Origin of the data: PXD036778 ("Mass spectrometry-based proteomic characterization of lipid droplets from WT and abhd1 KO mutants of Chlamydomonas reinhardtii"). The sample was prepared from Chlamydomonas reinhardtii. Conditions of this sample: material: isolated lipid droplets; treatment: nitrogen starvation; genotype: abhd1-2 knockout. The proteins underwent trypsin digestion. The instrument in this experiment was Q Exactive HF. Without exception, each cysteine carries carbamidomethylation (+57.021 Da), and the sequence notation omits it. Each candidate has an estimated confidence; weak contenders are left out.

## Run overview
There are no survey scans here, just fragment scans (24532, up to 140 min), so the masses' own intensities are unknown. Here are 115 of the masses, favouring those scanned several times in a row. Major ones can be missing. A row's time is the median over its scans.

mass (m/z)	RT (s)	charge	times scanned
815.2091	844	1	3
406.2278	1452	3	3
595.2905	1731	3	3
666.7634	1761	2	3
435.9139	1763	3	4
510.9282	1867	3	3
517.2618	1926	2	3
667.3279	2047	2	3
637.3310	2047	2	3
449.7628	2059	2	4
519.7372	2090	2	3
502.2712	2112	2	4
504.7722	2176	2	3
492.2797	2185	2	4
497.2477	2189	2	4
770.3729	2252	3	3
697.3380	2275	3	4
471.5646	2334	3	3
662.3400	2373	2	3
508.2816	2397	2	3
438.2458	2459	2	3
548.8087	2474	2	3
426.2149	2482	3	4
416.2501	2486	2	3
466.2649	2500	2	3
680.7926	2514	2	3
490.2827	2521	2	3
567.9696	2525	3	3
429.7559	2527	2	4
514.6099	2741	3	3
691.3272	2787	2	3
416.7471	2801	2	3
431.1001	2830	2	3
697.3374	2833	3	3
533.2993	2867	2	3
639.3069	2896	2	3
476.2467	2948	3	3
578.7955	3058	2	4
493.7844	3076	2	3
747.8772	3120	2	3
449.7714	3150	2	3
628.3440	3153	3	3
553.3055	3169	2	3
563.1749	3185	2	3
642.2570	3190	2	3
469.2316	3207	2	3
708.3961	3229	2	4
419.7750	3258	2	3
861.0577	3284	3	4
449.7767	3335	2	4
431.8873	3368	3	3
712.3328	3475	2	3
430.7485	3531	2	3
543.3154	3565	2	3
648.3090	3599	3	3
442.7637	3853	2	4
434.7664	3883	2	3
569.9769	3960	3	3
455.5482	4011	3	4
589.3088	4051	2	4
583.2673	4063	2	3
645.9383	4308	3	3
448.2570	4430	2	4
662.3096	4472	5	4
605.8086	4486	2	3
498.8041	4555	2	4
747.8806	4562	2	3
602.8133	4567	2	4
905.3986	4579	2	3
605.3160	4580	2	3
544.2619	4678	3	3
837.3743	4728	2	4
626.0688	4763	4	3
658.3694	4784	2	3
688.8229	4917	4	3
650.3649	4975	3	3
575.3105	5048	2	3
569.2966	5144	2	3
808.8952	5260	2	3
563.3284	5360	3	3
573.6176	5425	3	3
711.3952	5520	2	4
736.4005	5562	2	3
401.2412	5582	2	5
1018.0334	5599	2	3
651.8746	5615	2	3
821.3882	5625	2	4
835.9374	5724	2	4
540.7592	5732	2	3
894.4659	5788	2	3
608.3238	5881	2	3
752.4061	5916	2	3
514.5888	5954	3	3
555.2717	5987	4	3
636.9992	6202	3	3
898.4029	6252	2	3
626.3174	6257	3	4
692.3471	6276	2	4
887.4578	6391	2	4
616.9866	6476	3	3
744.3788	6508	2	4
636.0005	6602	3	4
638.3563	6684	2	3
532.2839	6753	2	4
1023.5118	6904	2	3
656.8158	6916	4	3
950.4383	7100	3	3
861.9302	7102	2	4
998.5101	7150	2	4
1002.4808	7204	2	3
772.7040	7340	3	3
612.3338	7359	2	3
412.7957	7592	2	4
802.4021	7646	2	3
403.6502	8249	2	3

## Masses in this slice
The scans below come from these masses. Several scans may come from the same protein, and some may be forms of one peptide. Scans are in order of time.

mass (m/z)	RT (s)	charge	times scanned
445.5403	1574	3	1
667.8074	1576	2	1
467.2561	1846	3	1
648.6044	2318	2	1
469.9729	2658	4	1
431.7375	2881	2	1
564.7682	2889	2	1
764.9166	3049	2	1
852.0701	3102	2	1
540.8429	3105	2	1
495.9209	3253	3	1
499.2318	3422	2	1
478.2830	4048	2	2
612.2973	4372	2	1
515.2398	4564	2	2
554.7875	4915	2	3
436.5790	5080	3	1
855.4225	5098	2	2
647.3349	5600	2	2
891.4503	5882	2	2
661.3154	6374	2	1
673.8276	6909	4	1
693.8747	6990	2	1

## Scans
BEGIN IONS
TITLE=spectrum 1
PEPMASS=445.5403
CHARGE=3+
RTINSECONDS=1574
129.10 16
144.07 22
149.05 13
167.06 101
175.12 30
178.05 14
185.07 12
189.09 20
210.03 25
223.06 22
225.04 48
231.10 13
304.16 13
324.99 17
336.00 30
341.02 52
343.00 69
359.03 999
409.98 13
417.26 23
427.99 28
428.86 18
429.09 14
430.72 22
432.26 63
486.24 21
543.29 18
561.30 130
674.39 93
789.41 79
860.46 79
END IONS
Labelled peaks:
175.12 → y1 +R
304.16 → y2 +E
432.26 → y3 +K
561.30 → y4 +E
674.39 → y5 +I
789.41 → y6 +D
860.46 → y7 +A
430.72 → y7 2+
543.29 → y4-H2O
486.24 → y8-H2O 2+
189.09 → a2
Potential peptides:
#1 DTEEADIEKER	99%

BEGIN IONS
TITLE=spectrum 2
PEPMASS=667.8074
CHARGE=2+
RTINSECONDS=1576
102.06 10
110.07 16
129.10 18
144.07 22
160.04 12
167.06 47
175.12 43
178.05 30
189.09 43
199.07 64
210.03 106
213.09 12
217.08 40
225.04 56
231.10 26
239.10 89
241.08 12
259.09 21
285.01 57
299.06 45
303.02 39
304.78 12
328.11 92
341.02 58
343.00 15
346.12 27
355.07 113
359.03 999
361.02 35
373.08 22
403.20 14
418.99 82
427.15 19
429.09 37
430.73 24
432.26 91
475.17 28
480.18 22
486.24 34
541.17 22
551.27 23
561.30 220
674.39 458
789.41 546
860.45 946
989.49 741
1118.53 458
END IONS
Same neutral mass as scan 1, at another charge and at about the same time. Shared peaks include scan 1's y1, y3, y4, y5, y6, y7 and y7 2+.
Labelled peaks:
175.12 → y1 +R
432.26 → y3 +KE
561.30 → y4 +E
674.39 → y5 +I
789.41 → y6 +D
860.45 → y7 +A
430.73 → y7 2+
989.49 → y8 +E
1118.53 → y9 +E
217.08 → b2 +DT
346.12 → b3 +E
475.17 → b4 +E
486.24 → y8-H2O 2+
199.07 → b2-H2O
328.11 → b3-H2O
189.09 → a2
213.09 → internal-TE-H2O
231.10 → internal-TE
241.08 → internal-EE-H2O
259.09 → internal-EE
102.06 → immonium E
Potential peptides:
#1 DTEEADIEKER	99%

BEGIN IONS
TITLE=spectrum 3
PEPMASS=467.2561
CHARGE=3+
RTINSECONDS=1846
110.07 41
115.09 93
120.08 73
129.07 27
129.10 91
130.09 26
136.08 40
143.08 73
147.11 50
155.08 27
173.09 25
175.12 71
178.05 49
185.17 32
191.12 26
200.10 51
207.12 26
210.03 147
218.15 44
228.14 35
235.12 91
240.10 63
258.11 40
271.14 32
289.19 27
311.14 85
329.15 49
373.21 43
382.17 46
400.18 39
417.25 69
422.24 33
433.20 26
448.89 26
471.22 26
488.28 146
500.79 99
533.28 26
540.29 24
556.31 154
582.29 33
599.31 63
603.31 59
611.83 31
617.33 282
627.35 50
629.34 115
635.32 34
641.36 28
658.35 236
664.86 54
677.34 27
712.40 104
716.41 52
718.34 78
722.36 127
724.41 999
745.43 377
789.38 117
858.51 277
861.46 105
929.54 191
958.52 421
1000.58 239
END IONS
Labelled peaks:
147.11 → y1 +K
218.15 → y2 +A
289.19 → y3 +A
417.25 → y4 +Q
488.28 → y5 +A
617.33 → y6 +E
745.43 → y7 +K
373.21 → y7 2+
858.51 → y8 +L
929.54 → y9 +A
1000.58 → y10 +A
500.79 → y10 2+
629.34 → y12 2+ +EQ
664.86 → y13 2+ +A
143.08 → b2 +AA
400.18 → b4 +EQ
471.22 → b5 +A
129.10 → y1-H2O
130.09 → y1-NH3
599.31 → y6-H2O
556.31 → y11-NH3 2+
382.17 → b4-H2O
115.09 → a2
200.10 → internal-QA
240.10 → internal-EQ-H2O
258.11 → internal-EQ
271.14 → internal-QAA
311.14 → internal-AEQ-H2O
329.15 → internal-AEQ
Potential peptides:
#1 AAEQAALKEAQAAK	99%

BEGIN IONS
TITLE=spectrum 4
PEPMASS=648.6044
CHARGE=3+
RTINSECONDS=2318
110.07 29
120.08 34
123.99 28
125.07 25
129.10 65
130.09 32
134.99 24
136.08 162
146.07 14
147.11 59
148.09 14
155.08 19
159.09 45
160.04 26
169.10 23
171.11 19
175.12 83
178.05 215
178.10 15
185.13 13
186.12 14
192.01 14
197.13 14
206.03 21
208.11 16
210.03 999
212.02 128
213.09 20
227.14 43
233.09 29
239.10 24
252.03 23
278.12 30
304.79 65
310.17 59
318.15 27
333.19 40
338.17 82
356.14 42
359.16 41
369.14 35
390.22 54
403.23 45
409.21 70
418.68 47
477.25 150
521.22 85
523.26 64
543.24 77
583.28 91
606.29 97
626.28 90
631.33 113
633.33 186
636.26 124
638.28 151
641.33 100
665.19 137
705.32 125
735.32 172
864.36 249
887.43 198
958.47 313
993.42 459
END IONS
Labelled peaks:
147.11 → y1 +K
333.19 → y2 +W
390.22 → y3 +G
477.25 → y4 +S
606.29 → y5 +E
735.32 → y6 +E
864.36 → y7 +E
993.42 → y8 +E
278.12 → b2 +YN
636.26 → b5 +KDD
129.10 → y1-H2O
130.09 → y1-NH3
359.16 → internal-KDD
136.08 → immonium Y
159.09 → immonium W
Potential peptides:
#1 YNKDDPAM[Oxidation]EEEESGWK	99%

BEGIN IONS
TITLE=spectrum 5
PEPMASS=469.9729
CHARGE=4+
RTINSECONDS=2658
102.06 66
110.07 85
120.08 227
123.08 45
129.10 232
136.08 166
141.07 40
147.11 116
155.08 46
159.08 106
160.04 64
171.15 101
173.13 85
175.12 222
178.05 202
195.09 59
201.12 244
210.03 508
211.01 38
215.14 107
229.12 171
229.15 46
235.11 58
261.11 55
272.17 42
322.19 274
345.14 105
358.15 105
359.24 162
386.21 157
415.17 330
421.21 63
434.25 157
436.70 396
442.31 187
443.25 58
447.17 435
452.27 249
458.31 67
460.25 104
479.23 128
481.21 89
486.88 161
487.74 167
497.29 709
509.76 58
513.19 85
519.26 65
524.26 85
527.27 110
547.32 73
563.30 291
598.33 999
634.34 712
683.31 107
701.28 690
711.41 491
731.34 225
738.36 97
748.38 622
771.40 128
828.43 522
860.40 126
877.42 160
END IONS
Labelled peaks:
147.11 → y1 +K
547.32 → y5
634.34 → y6 +S
771.40 → y7 +H
386.21 → y7 2+
828.43 → y8 +G
731.34 → y13 2+
129.10 → y1-H2O
527.27 → y10-NH3 2+
513.19 → b5-H2O
159.08 → a2
102.06 → immonium E
110.07 → immonium H
120.08 → immonium F
Potential peptides:
#1 DATQDFEEIGHSNSAKK	90%

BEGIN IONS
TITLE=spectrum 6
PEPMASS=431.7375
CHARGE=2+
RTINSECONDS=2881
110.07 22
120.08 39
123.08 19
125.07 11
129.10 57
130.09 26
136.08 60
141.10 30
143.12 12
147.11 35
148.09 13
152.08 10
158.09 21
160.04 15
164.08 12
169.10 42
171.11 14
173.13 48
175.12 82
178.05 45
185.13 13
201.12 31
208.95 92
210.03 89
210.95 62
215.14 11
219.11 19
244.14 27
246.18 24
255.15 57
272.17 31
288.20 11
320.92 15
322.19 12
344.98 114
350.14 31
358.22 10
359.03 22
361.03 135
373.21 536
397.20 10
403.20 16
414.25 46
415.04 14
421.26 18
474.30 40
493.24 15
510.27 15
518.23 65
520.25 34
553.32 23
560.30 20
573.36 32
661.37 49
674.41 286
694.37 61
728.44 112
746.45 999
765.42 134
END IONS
Labelled peaks:
147.11 → y1 +K
246.18 → y2 +V
694.37 → y6
765.42 → y7 +A
169.10 → b2 +PA
403.20 → b4 +FS
518.23 → b5 +D
129.10 → y1-H2O
130.09 → y1-NH3
141.10 → a2
120.08 → immonium F
Potential peptides:
#1 PAFSDVVK	85%
#2 other	15%

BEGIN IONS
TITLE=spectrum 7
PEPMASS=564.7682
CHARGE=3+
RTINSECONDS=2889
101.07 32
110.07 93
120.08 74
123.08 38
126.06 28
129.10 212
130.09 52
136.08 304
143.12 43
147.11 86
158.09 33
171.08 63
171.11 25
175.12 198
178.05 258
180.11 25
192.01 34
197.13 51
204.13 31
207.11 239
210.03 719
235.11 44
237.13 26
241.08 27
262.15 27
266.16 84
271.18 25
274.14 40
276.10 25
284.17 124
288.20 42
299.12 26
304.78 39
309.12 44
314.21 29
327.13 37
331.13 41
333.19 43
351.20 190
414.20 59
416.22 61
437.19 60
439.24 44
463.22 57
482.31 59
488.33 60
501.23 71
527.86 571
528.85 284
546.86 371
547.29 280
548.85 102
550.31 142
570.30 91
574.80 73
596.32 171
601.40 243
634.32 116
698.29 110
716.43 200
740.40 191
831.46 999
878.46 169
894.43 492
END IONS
Labelled peaks: no assignments
Potential peptides: no peptide assigned

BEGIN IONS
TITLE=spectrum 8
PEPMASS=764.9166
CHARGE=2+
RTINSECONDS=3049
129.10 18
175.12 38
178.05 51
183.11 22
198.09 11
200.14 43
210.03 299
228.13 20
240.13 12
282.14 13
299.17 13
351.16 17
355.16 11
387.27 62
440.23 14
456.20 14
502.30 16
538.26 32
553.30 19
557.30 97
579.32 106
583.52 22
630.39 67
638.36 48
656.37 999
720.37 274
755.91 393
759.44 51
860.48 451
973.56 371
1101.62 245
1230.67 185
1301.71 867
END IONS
Labelled peaks:
175.12 → y1 +R
387.27 → y3 +VI
502.30 → y4 +D
630.39 → y5 +K
759.44 → y6 +E
860.48 → y7 +T
973.56 → y8 +L
1101.62 → y9 +Q
1230.67 → y10 +E
1301.71 → y11 +A
228.13 → b2 +QV
299.17 → b3 +A
282.14 → b3-NH3
538.26 → b5-H2O
200.14 → a2
755.91 → precursor-H2O 2+
Potential peptides:
#1 QVAEQLTEKDVIR	99%

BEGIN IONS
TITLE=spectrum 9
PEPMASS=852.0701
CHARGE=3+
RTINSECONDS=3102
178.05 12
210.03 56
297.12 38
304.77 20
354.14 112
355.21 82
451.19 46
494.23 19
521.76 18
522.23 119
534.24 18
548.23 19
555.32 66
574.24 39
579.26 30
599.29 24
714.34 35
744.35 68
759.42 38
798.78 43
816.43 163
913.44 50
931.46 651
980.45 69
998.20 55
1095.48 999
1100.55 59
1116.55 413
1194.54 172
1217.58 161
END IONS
Labelled peaks: no assignments
Potential peptides: none found

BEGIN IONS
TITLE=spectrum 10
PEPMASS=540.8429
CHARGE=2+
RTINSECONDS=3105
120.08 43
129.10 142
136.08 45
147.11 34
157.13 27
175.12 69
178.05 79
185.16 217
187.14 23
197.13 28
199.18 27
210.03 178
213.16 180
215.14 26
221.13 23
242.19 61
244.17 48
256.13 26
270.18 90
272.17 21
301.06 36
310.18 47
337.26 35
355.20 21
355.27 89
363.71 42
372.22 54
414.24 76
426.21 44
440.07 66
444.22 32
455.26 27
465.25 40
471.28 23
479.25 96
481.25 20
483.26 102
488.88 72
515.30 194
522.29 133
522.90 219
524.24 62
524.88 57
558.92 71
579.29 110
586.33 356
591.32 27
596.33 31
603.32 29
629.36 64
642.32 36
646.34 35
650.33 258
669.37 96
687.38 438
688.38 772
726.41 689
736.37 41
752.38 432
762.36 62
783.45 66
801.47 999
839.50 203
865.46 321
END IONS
Labelled peaks:
147.11 → y1 +K
244.17 → y2 +P
372.22 → y4 +GA
629.36 → y7 +SAV
726.41 → y8 +P
363.71 → y8 2+
839.50 → y9 +L
242.19 → b2 +LK
355.27 → b3 +L
270.18 → b5 2+ +PS
129.10 → y1-H2O
355.20 → y4-NH3
337.26 → b3-H2O
Potential peptides:
#1 LKLPSAVGAPK	99%

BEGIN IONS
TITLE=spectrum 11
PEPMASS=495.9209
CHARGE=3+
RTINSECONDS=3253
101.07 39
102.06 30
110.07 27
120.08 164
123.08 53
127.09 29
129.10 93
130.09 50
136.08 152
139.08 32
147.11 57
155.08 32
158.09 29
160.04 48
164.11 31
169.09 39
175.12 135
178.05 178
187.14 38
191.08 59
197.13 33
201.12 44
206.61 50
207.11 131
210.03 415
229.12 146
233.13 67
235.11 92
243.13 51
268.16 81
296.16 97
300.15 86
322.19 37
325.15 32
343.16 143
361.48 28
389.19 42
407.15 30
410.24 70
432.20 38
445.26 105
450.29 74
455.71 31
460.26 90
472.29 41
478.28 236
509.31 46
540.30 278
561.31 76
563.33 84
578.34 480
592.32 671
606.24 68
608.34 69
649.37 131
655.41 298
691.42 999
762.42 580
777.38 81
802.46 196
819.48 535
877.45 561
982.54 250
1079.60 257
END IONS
Labelled peaks:
147.11 → y1 +K
450.29 → y3 +FR
578.34 → y4 +Q
691.42 → y5 +L
819.48 → y6 +Q
410.24 → y6 2+
982.54 → y7 +Y
1079.60 → y8 +P
540.30 → y8 2+
407.15 → b4
129.10 → y1-H2O
130.09 → y1-NH3
561.31 → y4-NH3
802.46 → y6-NH3
155.08 → b2-CH4SO
343.16 → b4-CH4SO
191.08 → a2
101.07 → immonium Q
120.08 → immonium F
136.08 → immonium Y
Potential peptides:
#1 M[Oxidation]ASTPYQLQFRK	99%

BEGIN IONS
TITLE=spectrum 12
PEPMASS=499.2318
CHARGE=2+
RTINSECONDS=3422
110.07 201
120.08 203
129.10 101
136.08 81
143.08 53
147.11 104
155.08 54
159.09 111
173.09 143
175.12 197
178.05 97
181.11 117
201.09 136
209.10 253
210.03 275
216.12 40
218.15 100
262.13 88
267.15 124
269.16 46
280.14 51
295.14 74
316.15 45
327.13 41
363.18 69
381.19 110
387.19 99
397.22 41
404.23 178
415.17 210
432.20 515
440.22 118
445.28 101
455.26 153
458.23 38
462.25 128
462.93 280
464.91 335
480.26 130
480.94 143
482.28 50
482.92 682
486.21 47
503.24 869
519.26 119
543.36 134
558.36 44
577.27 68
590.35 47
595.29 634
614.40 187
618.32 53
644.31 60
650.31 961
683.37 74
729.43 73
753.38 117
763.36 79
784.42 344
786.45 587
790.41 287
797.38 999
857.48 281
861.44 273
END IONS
Labelled peaks:
175.12 → y1 +R
432.20 → y3 +PC
503.24 → y4 +A
650.31 → y5 +F
797.38 → y6 +F
201.09 → b2 +AE
415.17 → y3-NH3
486.21 → y4-NH3
173.09 → a2
120.08 → immonium F
Potential peptides:
#1 AEFFAPCR	99%

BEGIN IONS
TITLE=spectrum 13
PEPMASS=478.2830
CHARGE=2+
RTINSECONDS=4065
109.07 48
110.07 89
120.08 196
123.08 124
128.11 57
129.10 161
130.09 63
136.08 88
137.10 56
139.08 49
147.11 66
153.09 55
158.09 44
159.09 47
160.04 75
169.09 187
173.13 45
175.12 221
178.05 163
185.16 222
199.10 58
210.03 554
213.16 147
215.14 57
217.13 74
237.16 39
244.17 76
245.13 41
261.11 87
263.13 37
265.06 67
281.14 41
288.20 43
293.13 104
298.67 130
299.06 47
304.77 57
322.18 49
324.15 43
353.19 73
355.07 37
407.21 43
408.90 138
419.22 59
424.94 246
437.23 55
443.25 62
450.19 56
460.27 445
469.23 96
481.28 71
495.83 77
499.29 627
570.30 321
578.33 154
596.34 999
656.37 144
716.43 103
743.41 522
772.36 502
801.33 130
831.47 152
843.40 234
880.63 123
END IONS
Labelled peaks:
147.11 → y1 +K
244.17 → y2 +P
499.29 → y5 +PGT
596.34 → y6 +P
298.67 → y6 2+
743.41 → y7 +F
213.16 → b2 +LV
129.10 → y1-H2O
130.09 → y1-NH3
481.28 → y5-H2O
578.33 → y6-H2O
185.16 → a2
120.08 → immonium F
Potential peptides:
#1 LVFPPGTPK	98%

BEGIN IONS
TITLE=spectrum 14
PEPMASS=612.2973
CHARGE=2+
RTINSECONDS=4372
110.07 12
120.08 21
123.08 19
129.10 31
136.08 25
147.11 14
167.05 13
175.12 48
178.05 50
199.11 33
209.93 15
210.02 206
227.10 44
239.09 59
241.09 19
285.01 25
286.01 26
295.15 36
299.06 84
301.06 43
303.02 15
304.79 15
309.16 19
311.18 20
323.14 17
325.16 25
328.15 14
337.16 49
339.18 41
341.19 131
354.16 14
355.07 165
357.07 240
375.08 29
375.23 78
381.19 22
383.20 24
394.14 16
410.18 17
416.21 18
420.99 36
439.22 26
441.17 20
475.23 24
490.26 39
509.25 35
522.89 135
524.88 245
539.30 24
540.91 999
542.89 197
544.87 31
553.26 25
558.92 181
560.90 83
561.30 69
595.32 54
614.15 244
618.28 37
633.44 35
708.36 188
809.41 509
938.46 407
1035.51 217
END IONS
Labelled peaks:
175.12 → y1 +R
375.23 → y3 +SL
490.26 → y4 +D
561.30 → y5 +A
708.36 → y6 +F
809.41 → y7 +T
938.46 → y8 +E
1035.51 → y9 +P
509.25 → y9-H2O 2+
553.26 → y10-NH3 2+
328.15 → internal-PET
120.08 → immonium F
Potential peptides:
#1 TSPETFADSLR	99%

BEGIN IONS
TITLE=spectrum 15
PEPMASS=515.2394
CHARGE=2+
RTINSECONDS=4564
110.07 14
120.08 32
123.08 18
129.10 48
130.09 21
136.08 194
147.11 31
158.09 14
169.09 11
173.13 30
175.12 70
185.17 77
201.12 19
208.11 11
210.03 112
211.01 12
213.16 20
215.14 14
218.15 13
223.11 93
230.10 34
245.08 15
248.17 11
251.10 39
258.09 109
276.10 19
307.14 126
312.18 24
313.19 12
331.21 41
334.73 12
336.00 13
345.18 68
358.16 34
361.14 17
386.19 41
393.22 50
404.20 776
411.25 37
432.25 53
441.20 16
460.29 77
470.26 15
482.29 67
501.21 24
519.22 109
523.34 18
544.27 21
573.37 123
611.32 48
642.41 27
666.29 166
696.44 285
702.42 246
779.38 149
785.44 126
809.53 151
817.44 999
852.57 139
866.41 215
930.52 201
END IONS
Labelled peaks:
147.11 → y1 +K
307.14 → y2 +C
404.20 → y3 +P
519.22 → y4 +D
666.29 → y5 +F
779.38 → y6 +L
866.41 → y7 +S
251.10 → b2 +YS
129.10 → y1-H2O
130.09 → y1-NH3
386.19 → y3-H2O
501.21 → y4-H2O
223.11 → a2
120.08 → immonium F
136.08 → immonium Y
Potential peptides:
#1 YSLFDPCK	99%
Apparently also in the isolation window: VLDELTLAR (2+, m/z 515.30): y1 175.12, b2 213.16, y4 460.29, y5 573.37, y6 702.42, y7 817.44, y8 930.52

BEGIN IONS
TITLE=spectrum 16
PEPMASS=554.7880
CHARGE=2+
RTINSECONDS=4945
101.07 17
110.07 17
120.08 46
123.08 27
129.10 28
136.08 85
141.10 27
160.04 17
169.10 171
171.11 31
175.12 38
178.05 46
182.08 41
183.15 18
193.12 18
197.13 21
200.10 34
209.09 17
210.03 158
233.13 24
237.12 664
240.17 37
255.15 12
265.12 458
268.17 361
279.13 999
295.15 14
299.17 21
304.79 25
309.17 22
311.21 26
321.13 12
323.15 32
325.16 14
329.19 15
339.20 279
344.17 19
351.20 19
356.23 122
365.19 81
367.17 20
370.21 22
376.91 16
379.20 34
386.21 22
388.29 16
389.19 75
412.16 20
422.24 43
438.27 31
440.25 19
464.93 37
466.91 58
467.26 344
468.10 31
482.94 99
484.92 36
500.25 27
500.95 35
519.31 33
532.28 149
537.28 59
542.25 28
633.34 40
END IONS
Labelled peaks: no assignments
Potential peptides: unidentified

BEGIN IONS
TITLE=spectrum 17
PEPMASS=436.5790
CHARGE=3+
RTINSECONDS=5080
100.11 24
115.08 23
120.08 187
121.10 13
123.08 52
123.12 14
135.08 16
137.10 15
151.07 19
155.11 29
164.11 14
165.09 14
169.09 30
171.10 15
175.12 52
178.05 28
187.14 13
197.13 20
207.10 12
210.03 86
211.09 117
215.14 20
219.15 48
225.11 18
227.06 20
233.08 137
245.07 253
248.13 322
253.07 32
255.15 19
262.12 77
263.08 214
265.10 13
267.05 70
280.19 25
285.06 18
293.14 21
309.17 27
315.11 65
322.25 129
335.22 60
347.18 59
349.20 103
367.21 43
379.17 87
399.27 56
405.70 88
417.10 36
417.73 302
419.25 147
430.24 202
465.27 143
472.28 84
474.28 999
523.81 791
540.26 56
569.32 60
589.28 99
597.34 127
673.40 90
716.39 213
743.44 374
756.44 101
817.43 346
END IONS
Labelled peaks:
175.12 → y1 +R
430.24 → y4 +PAS
367.21 → y6 2+ +FR
417.73 → y7 2+ +T
523.81 → y9 2+ +VL
597.34 → y10 2+ +F
262.12 → b3 +GGF
474.28 → b5 +VL
569.32 → y5-NH3
716.39 → y6-NH3
817.43 → y7-NH3
465.27 → y8-H2O 2+
187.14 → internal-LT-CO
197.13 → internal-LT-H2O
215.14 → internal-LT
120.08 → immonium F
Potential peptides:
#1 GGFVLTFRPASR	99%

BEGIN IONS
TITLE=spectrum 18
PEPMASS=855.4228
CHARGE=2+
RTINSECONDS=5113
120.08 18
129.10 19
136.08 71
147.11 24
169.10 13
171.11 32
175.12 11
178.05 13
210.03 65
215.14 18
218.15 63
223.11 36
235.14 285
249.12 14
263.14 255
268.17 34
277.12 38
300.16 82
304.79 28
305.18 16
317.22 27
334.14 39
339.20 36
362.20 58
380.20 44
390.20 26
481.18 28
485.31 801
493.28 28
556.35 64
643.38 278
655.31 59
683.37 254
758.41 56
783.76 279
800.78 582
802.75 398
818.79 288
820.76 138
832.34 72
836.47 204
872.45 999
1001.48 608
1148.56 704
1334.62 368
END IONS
Labelled peaks:
147.11 → y1 +K
218.15 → y2 +A
317.22 → y3 +V
485.31 → y5 +PA
556.35 → y6 +A
643.38 → y7 +S
758.41 → y8 +D
872.45 → y10 +GG
1001.48 → y11 +E
1148.56 → y12 +F
1334.62 → y14 +GE
263.14 → b2 +YV
129.10 → y1-H2O
235.14 → a2
169.10 → internal-AP
171.11 → internal-IG
249.12 → internal-EF-CO
268.17 → internal-PAV
277.12 → internal-EF
300.16 → internal-IGE
334.14 → internal-GEF
339.20 → internal-APAV
120.08 → immonium F
136.08 → immonium Y
Potential peptides:
#1 YVIGEFEGGDSAPAVAK	99%

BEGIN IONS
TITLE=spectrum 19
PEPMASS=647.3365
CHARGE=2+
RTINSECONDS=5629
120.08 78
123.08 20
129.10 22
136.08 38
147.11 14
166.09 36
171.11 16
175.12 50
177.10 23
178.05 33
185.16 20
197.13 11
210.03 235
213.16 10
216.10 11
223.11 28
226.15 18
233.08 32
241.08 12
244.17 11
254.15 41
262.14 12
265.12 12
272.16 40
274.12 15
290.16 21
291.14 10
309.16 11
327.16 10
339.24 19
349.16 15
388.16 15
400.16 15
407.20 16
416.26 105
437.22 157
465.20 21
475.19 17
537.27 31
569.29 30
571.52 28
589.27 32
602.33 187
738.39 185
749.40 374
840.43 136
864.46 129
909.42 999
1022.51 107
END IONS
Labelled peaks:
175.12 → y1 +R
416.26 → y4 +VAA
602.33 → y6 +AD
749.40 → y7 +F
909.42 → y8 +C
1022.51 → y9 +I
171.11 → b2 +LG
272.16 → b3 +T
254.15 → b3-H2O
244.17 → a3
274.12 → internal-IC
120.08 → immonium F
Potential peptides:
#1 LGTICFADVAAR	99%

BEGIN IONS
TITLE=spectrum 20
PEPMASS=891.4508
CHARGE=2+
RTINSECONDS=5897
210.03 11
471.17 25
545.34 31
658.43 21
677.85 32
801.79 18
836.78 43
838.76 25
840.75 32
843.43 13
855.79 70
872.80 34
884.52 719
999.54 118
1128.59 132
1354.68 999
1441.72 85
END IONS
Labelled peaks:
545.34 → y5
658.43 → y6 +I
884.52 → y8 +PE
999.54 → y9 +D
1128.59 → y10 +E
1354.68 → y12 +PE
677.85 → y12 2+
1441.72 → y13 +S
471.17 → internal-PEED
Potential peptides:
#1 VGPSSPEEDPEIGSILR	90%

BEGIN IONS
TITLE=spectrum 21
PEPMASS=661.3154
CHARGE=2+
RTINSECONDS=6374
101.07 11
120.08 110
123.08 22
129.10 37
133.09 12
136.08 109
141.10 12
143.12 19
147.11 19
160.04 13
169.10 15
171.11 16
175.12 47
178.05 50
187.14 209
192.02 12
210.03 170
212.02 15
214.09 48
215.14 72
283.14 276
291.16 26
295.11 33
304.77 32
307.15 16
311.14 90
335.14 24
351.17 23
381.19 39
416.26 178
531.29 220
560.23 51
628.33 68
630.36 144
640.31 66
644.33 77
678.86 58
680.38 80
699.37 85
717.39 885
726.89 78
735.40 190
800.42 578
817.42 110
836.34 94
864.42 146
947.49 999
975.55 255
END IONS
Labelled peaks:
175.12 → y1 +R
416.26 → y4 +LAG
531.29 → y5 +D
630.36 → y6 +V
717.39 → y7 +S
864.42 → y8 +M[Oxidation]
311.14 → b2 +FY
800.42 → y8-CH4SO
947.49 → y9-CH4SO
283.14 → a2
120.08 → immonium F
136.08 → immonium Y
Potential peptides:
#1 FYFM[Oxidation]SVDLAGR	99%

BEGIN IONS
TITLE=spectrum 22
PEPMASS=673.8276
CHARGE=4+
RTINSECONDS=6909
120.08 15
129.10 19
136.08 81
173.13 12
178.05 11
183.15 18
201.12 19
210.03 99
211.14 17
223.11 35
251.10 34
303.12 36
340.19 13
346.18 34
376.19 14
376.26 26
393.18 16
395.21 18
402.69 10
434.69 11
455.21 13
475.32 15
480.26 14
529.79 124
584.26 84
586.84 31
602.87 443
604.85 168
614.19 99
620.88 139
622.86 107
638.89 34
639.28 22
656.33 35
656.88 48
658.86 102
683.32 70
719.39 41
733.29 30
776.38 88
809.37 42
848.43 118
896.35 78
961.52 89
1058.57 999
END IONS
Labelled peaks:
376.26 → y3 +KTK
475.32 → y4 +V
719.39 → y6 +DE
848.43 → y7 +E
961.52 → y8 +L
1058.57 → y9 +P
529.79 → y9 2+
251.10 → b2 +YS
129.10 → y1-H2O
658.86 → y11-H2O 2+
346.18 → b3-H2O
223.11 → a2
173.13 → internal-SL-CO
183.15 → internal-IP-CO
201.12 → internal-SL
211.14 → internal-IP
340.19 → internal-PLE
376.19 → internal-LFD
455.21 → internal-PLED
584.26 → internal-PLEDE
683.32 → internal-PLEDEV
120.08 → immonium F
136.08 → immonium Y
Potential peptides:
#1 YSLFDPCKEM[Oxidation]AYIPLEDEVKTK	90%

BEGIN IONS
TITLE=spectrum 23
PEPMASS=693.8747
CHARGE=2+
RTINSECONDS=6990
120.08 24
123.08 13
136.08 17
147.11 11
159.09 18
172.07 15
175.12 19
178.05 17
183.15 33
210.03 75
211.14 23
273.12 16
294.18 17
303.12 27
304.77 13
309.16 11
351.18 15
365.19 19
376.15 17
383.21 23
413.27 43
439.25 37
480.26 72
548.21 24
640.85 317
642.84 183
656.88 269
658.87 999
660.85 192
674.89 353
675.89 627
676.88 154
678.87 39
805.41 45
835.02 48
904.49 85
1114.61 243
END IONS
Labelled peaks:
147.11 → y1 +K
294.18 → y2 +F
480.26 → y3 +W
904.49 → y7
172.07 → b2 +NG
273.12 → b3 +T
120.08 → immonium F
Potential peptides:
#1 NGTPIVEPVWFK	90%

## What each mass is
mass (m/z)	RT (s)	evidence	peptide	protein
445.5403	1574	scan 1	DTEEADIEKER	Uncharacterized protein (A8I3U7)
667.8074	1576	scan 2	DTEEADIEKER	Uncharacterized protein (A8I3U7)
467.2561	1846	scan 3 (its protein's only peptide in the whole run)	AAEQAALKEAQAAK	Uncharacterized protein (A0A2K3DS99) (rests on one peptide)
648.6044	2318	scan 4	YNKDDPAM[Oxidation]EEEESGWK	Transmembrane 9 superfamily member (A8HQ21)
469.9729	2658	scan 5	DATQDFEEIGHSNSAKK	Uncharacterized protein (A8J8L3)
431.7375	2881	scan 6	PAFSDVVK	Protein kinase domain-containing protein (A0A2K3DDD0)
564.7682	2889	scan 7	unlabelled	-
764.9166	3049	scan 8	QVAEQLTEKDVIR	Uncharacterized protein (A8I3U7)
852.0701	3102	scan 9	unlabelled	-
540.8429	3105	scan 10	LKLPSAVGAPK	Protein kinase domain-containing protein (A0A2K3DDD0)
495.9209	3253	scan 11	M[Oxidation]ASTPYQLQFRK	Transmembrane 9 superfamily member (A8HQ21)
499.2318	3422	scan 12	AEFFAPCR	Transmembrane 9 superfamily member (A8HQ21)
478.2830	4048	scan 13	LVFPPGTPK	Protein kinase domain-containing protein (A0A2K3DDD0)
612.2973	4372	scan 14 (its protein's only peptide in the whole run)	TSPETFADSLR	Uncharacterized protein (A0A2K3CN32) (rests on one peptide)
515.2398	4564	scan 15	YSLFDPCK	ADP,ATP carrier protein (A8JID6)
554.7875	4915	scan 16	unlabelled	-
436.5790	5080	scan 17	GGFVLTFRPASR	Protein kinase domain-containing protein (A0A2K3DDD0)
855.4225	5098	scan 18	YVIGEFEGGDSAPAVAK	Uncharacterized protein (A8J8L3)
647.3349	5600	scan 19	LGTICFADVAAR	Protein kinase domain-containing protein (A0A2K3DDD0)
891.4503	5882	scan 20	VGPSSPEEDPEIGSILR	Protein kinase domain-containing protein (A0A2K3DDD0)
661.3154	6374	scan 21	FYFM[Oxidation]SVDLAGR	Protein kinase domain-containing protein (A0A2K3DDD0)
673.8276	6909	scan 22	YSLFDPCKEM[Oxidation]AYIPLEDEVKTK	ADP,ATP carrier protein (A8JID6)
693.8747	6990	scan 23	NGTPIVEPVWFK	Lhcb3

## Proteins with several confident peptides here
- Scans 1, 2 and 8: 2 peptides of Uncharacterized protein (CHLRE_02g107550v5, A8I3U7). These scans cover residues 116-126 and 159-171 of its 278 residues.
- Scans 4, 11 and 12: 3 peptides of Transmembrane 9 superfamily member (CHLRE_01g024350v5, A8HQ21). These scans cover residues 94-105, 275-290 and 438-445 of its 605 residues.
- Scans 5 and 18: 2 peptides of Uncharacterized protein (CHLRE_16g659350v5, A8J8L3). These scans cover residues 54-70 and 75-91 of its 139 residues.
- Scans 6, 10, 13, 17, 19, 20 and 21: 7 peptides of Protein kinase domain-containing protein (CHLRE_09g393650v5, A0A2K3DDD0). These scans cover residues 99-115, 209-220, 345-367, 424-434, 845-853 and 871-878 of its 894 residues.
- Scans 15 and 22: 2 peptides of ADP,ATP carrier protein (CHLRE_08g358526v5, A8JID6). These scans cover residues 472-493 of its 577 residues.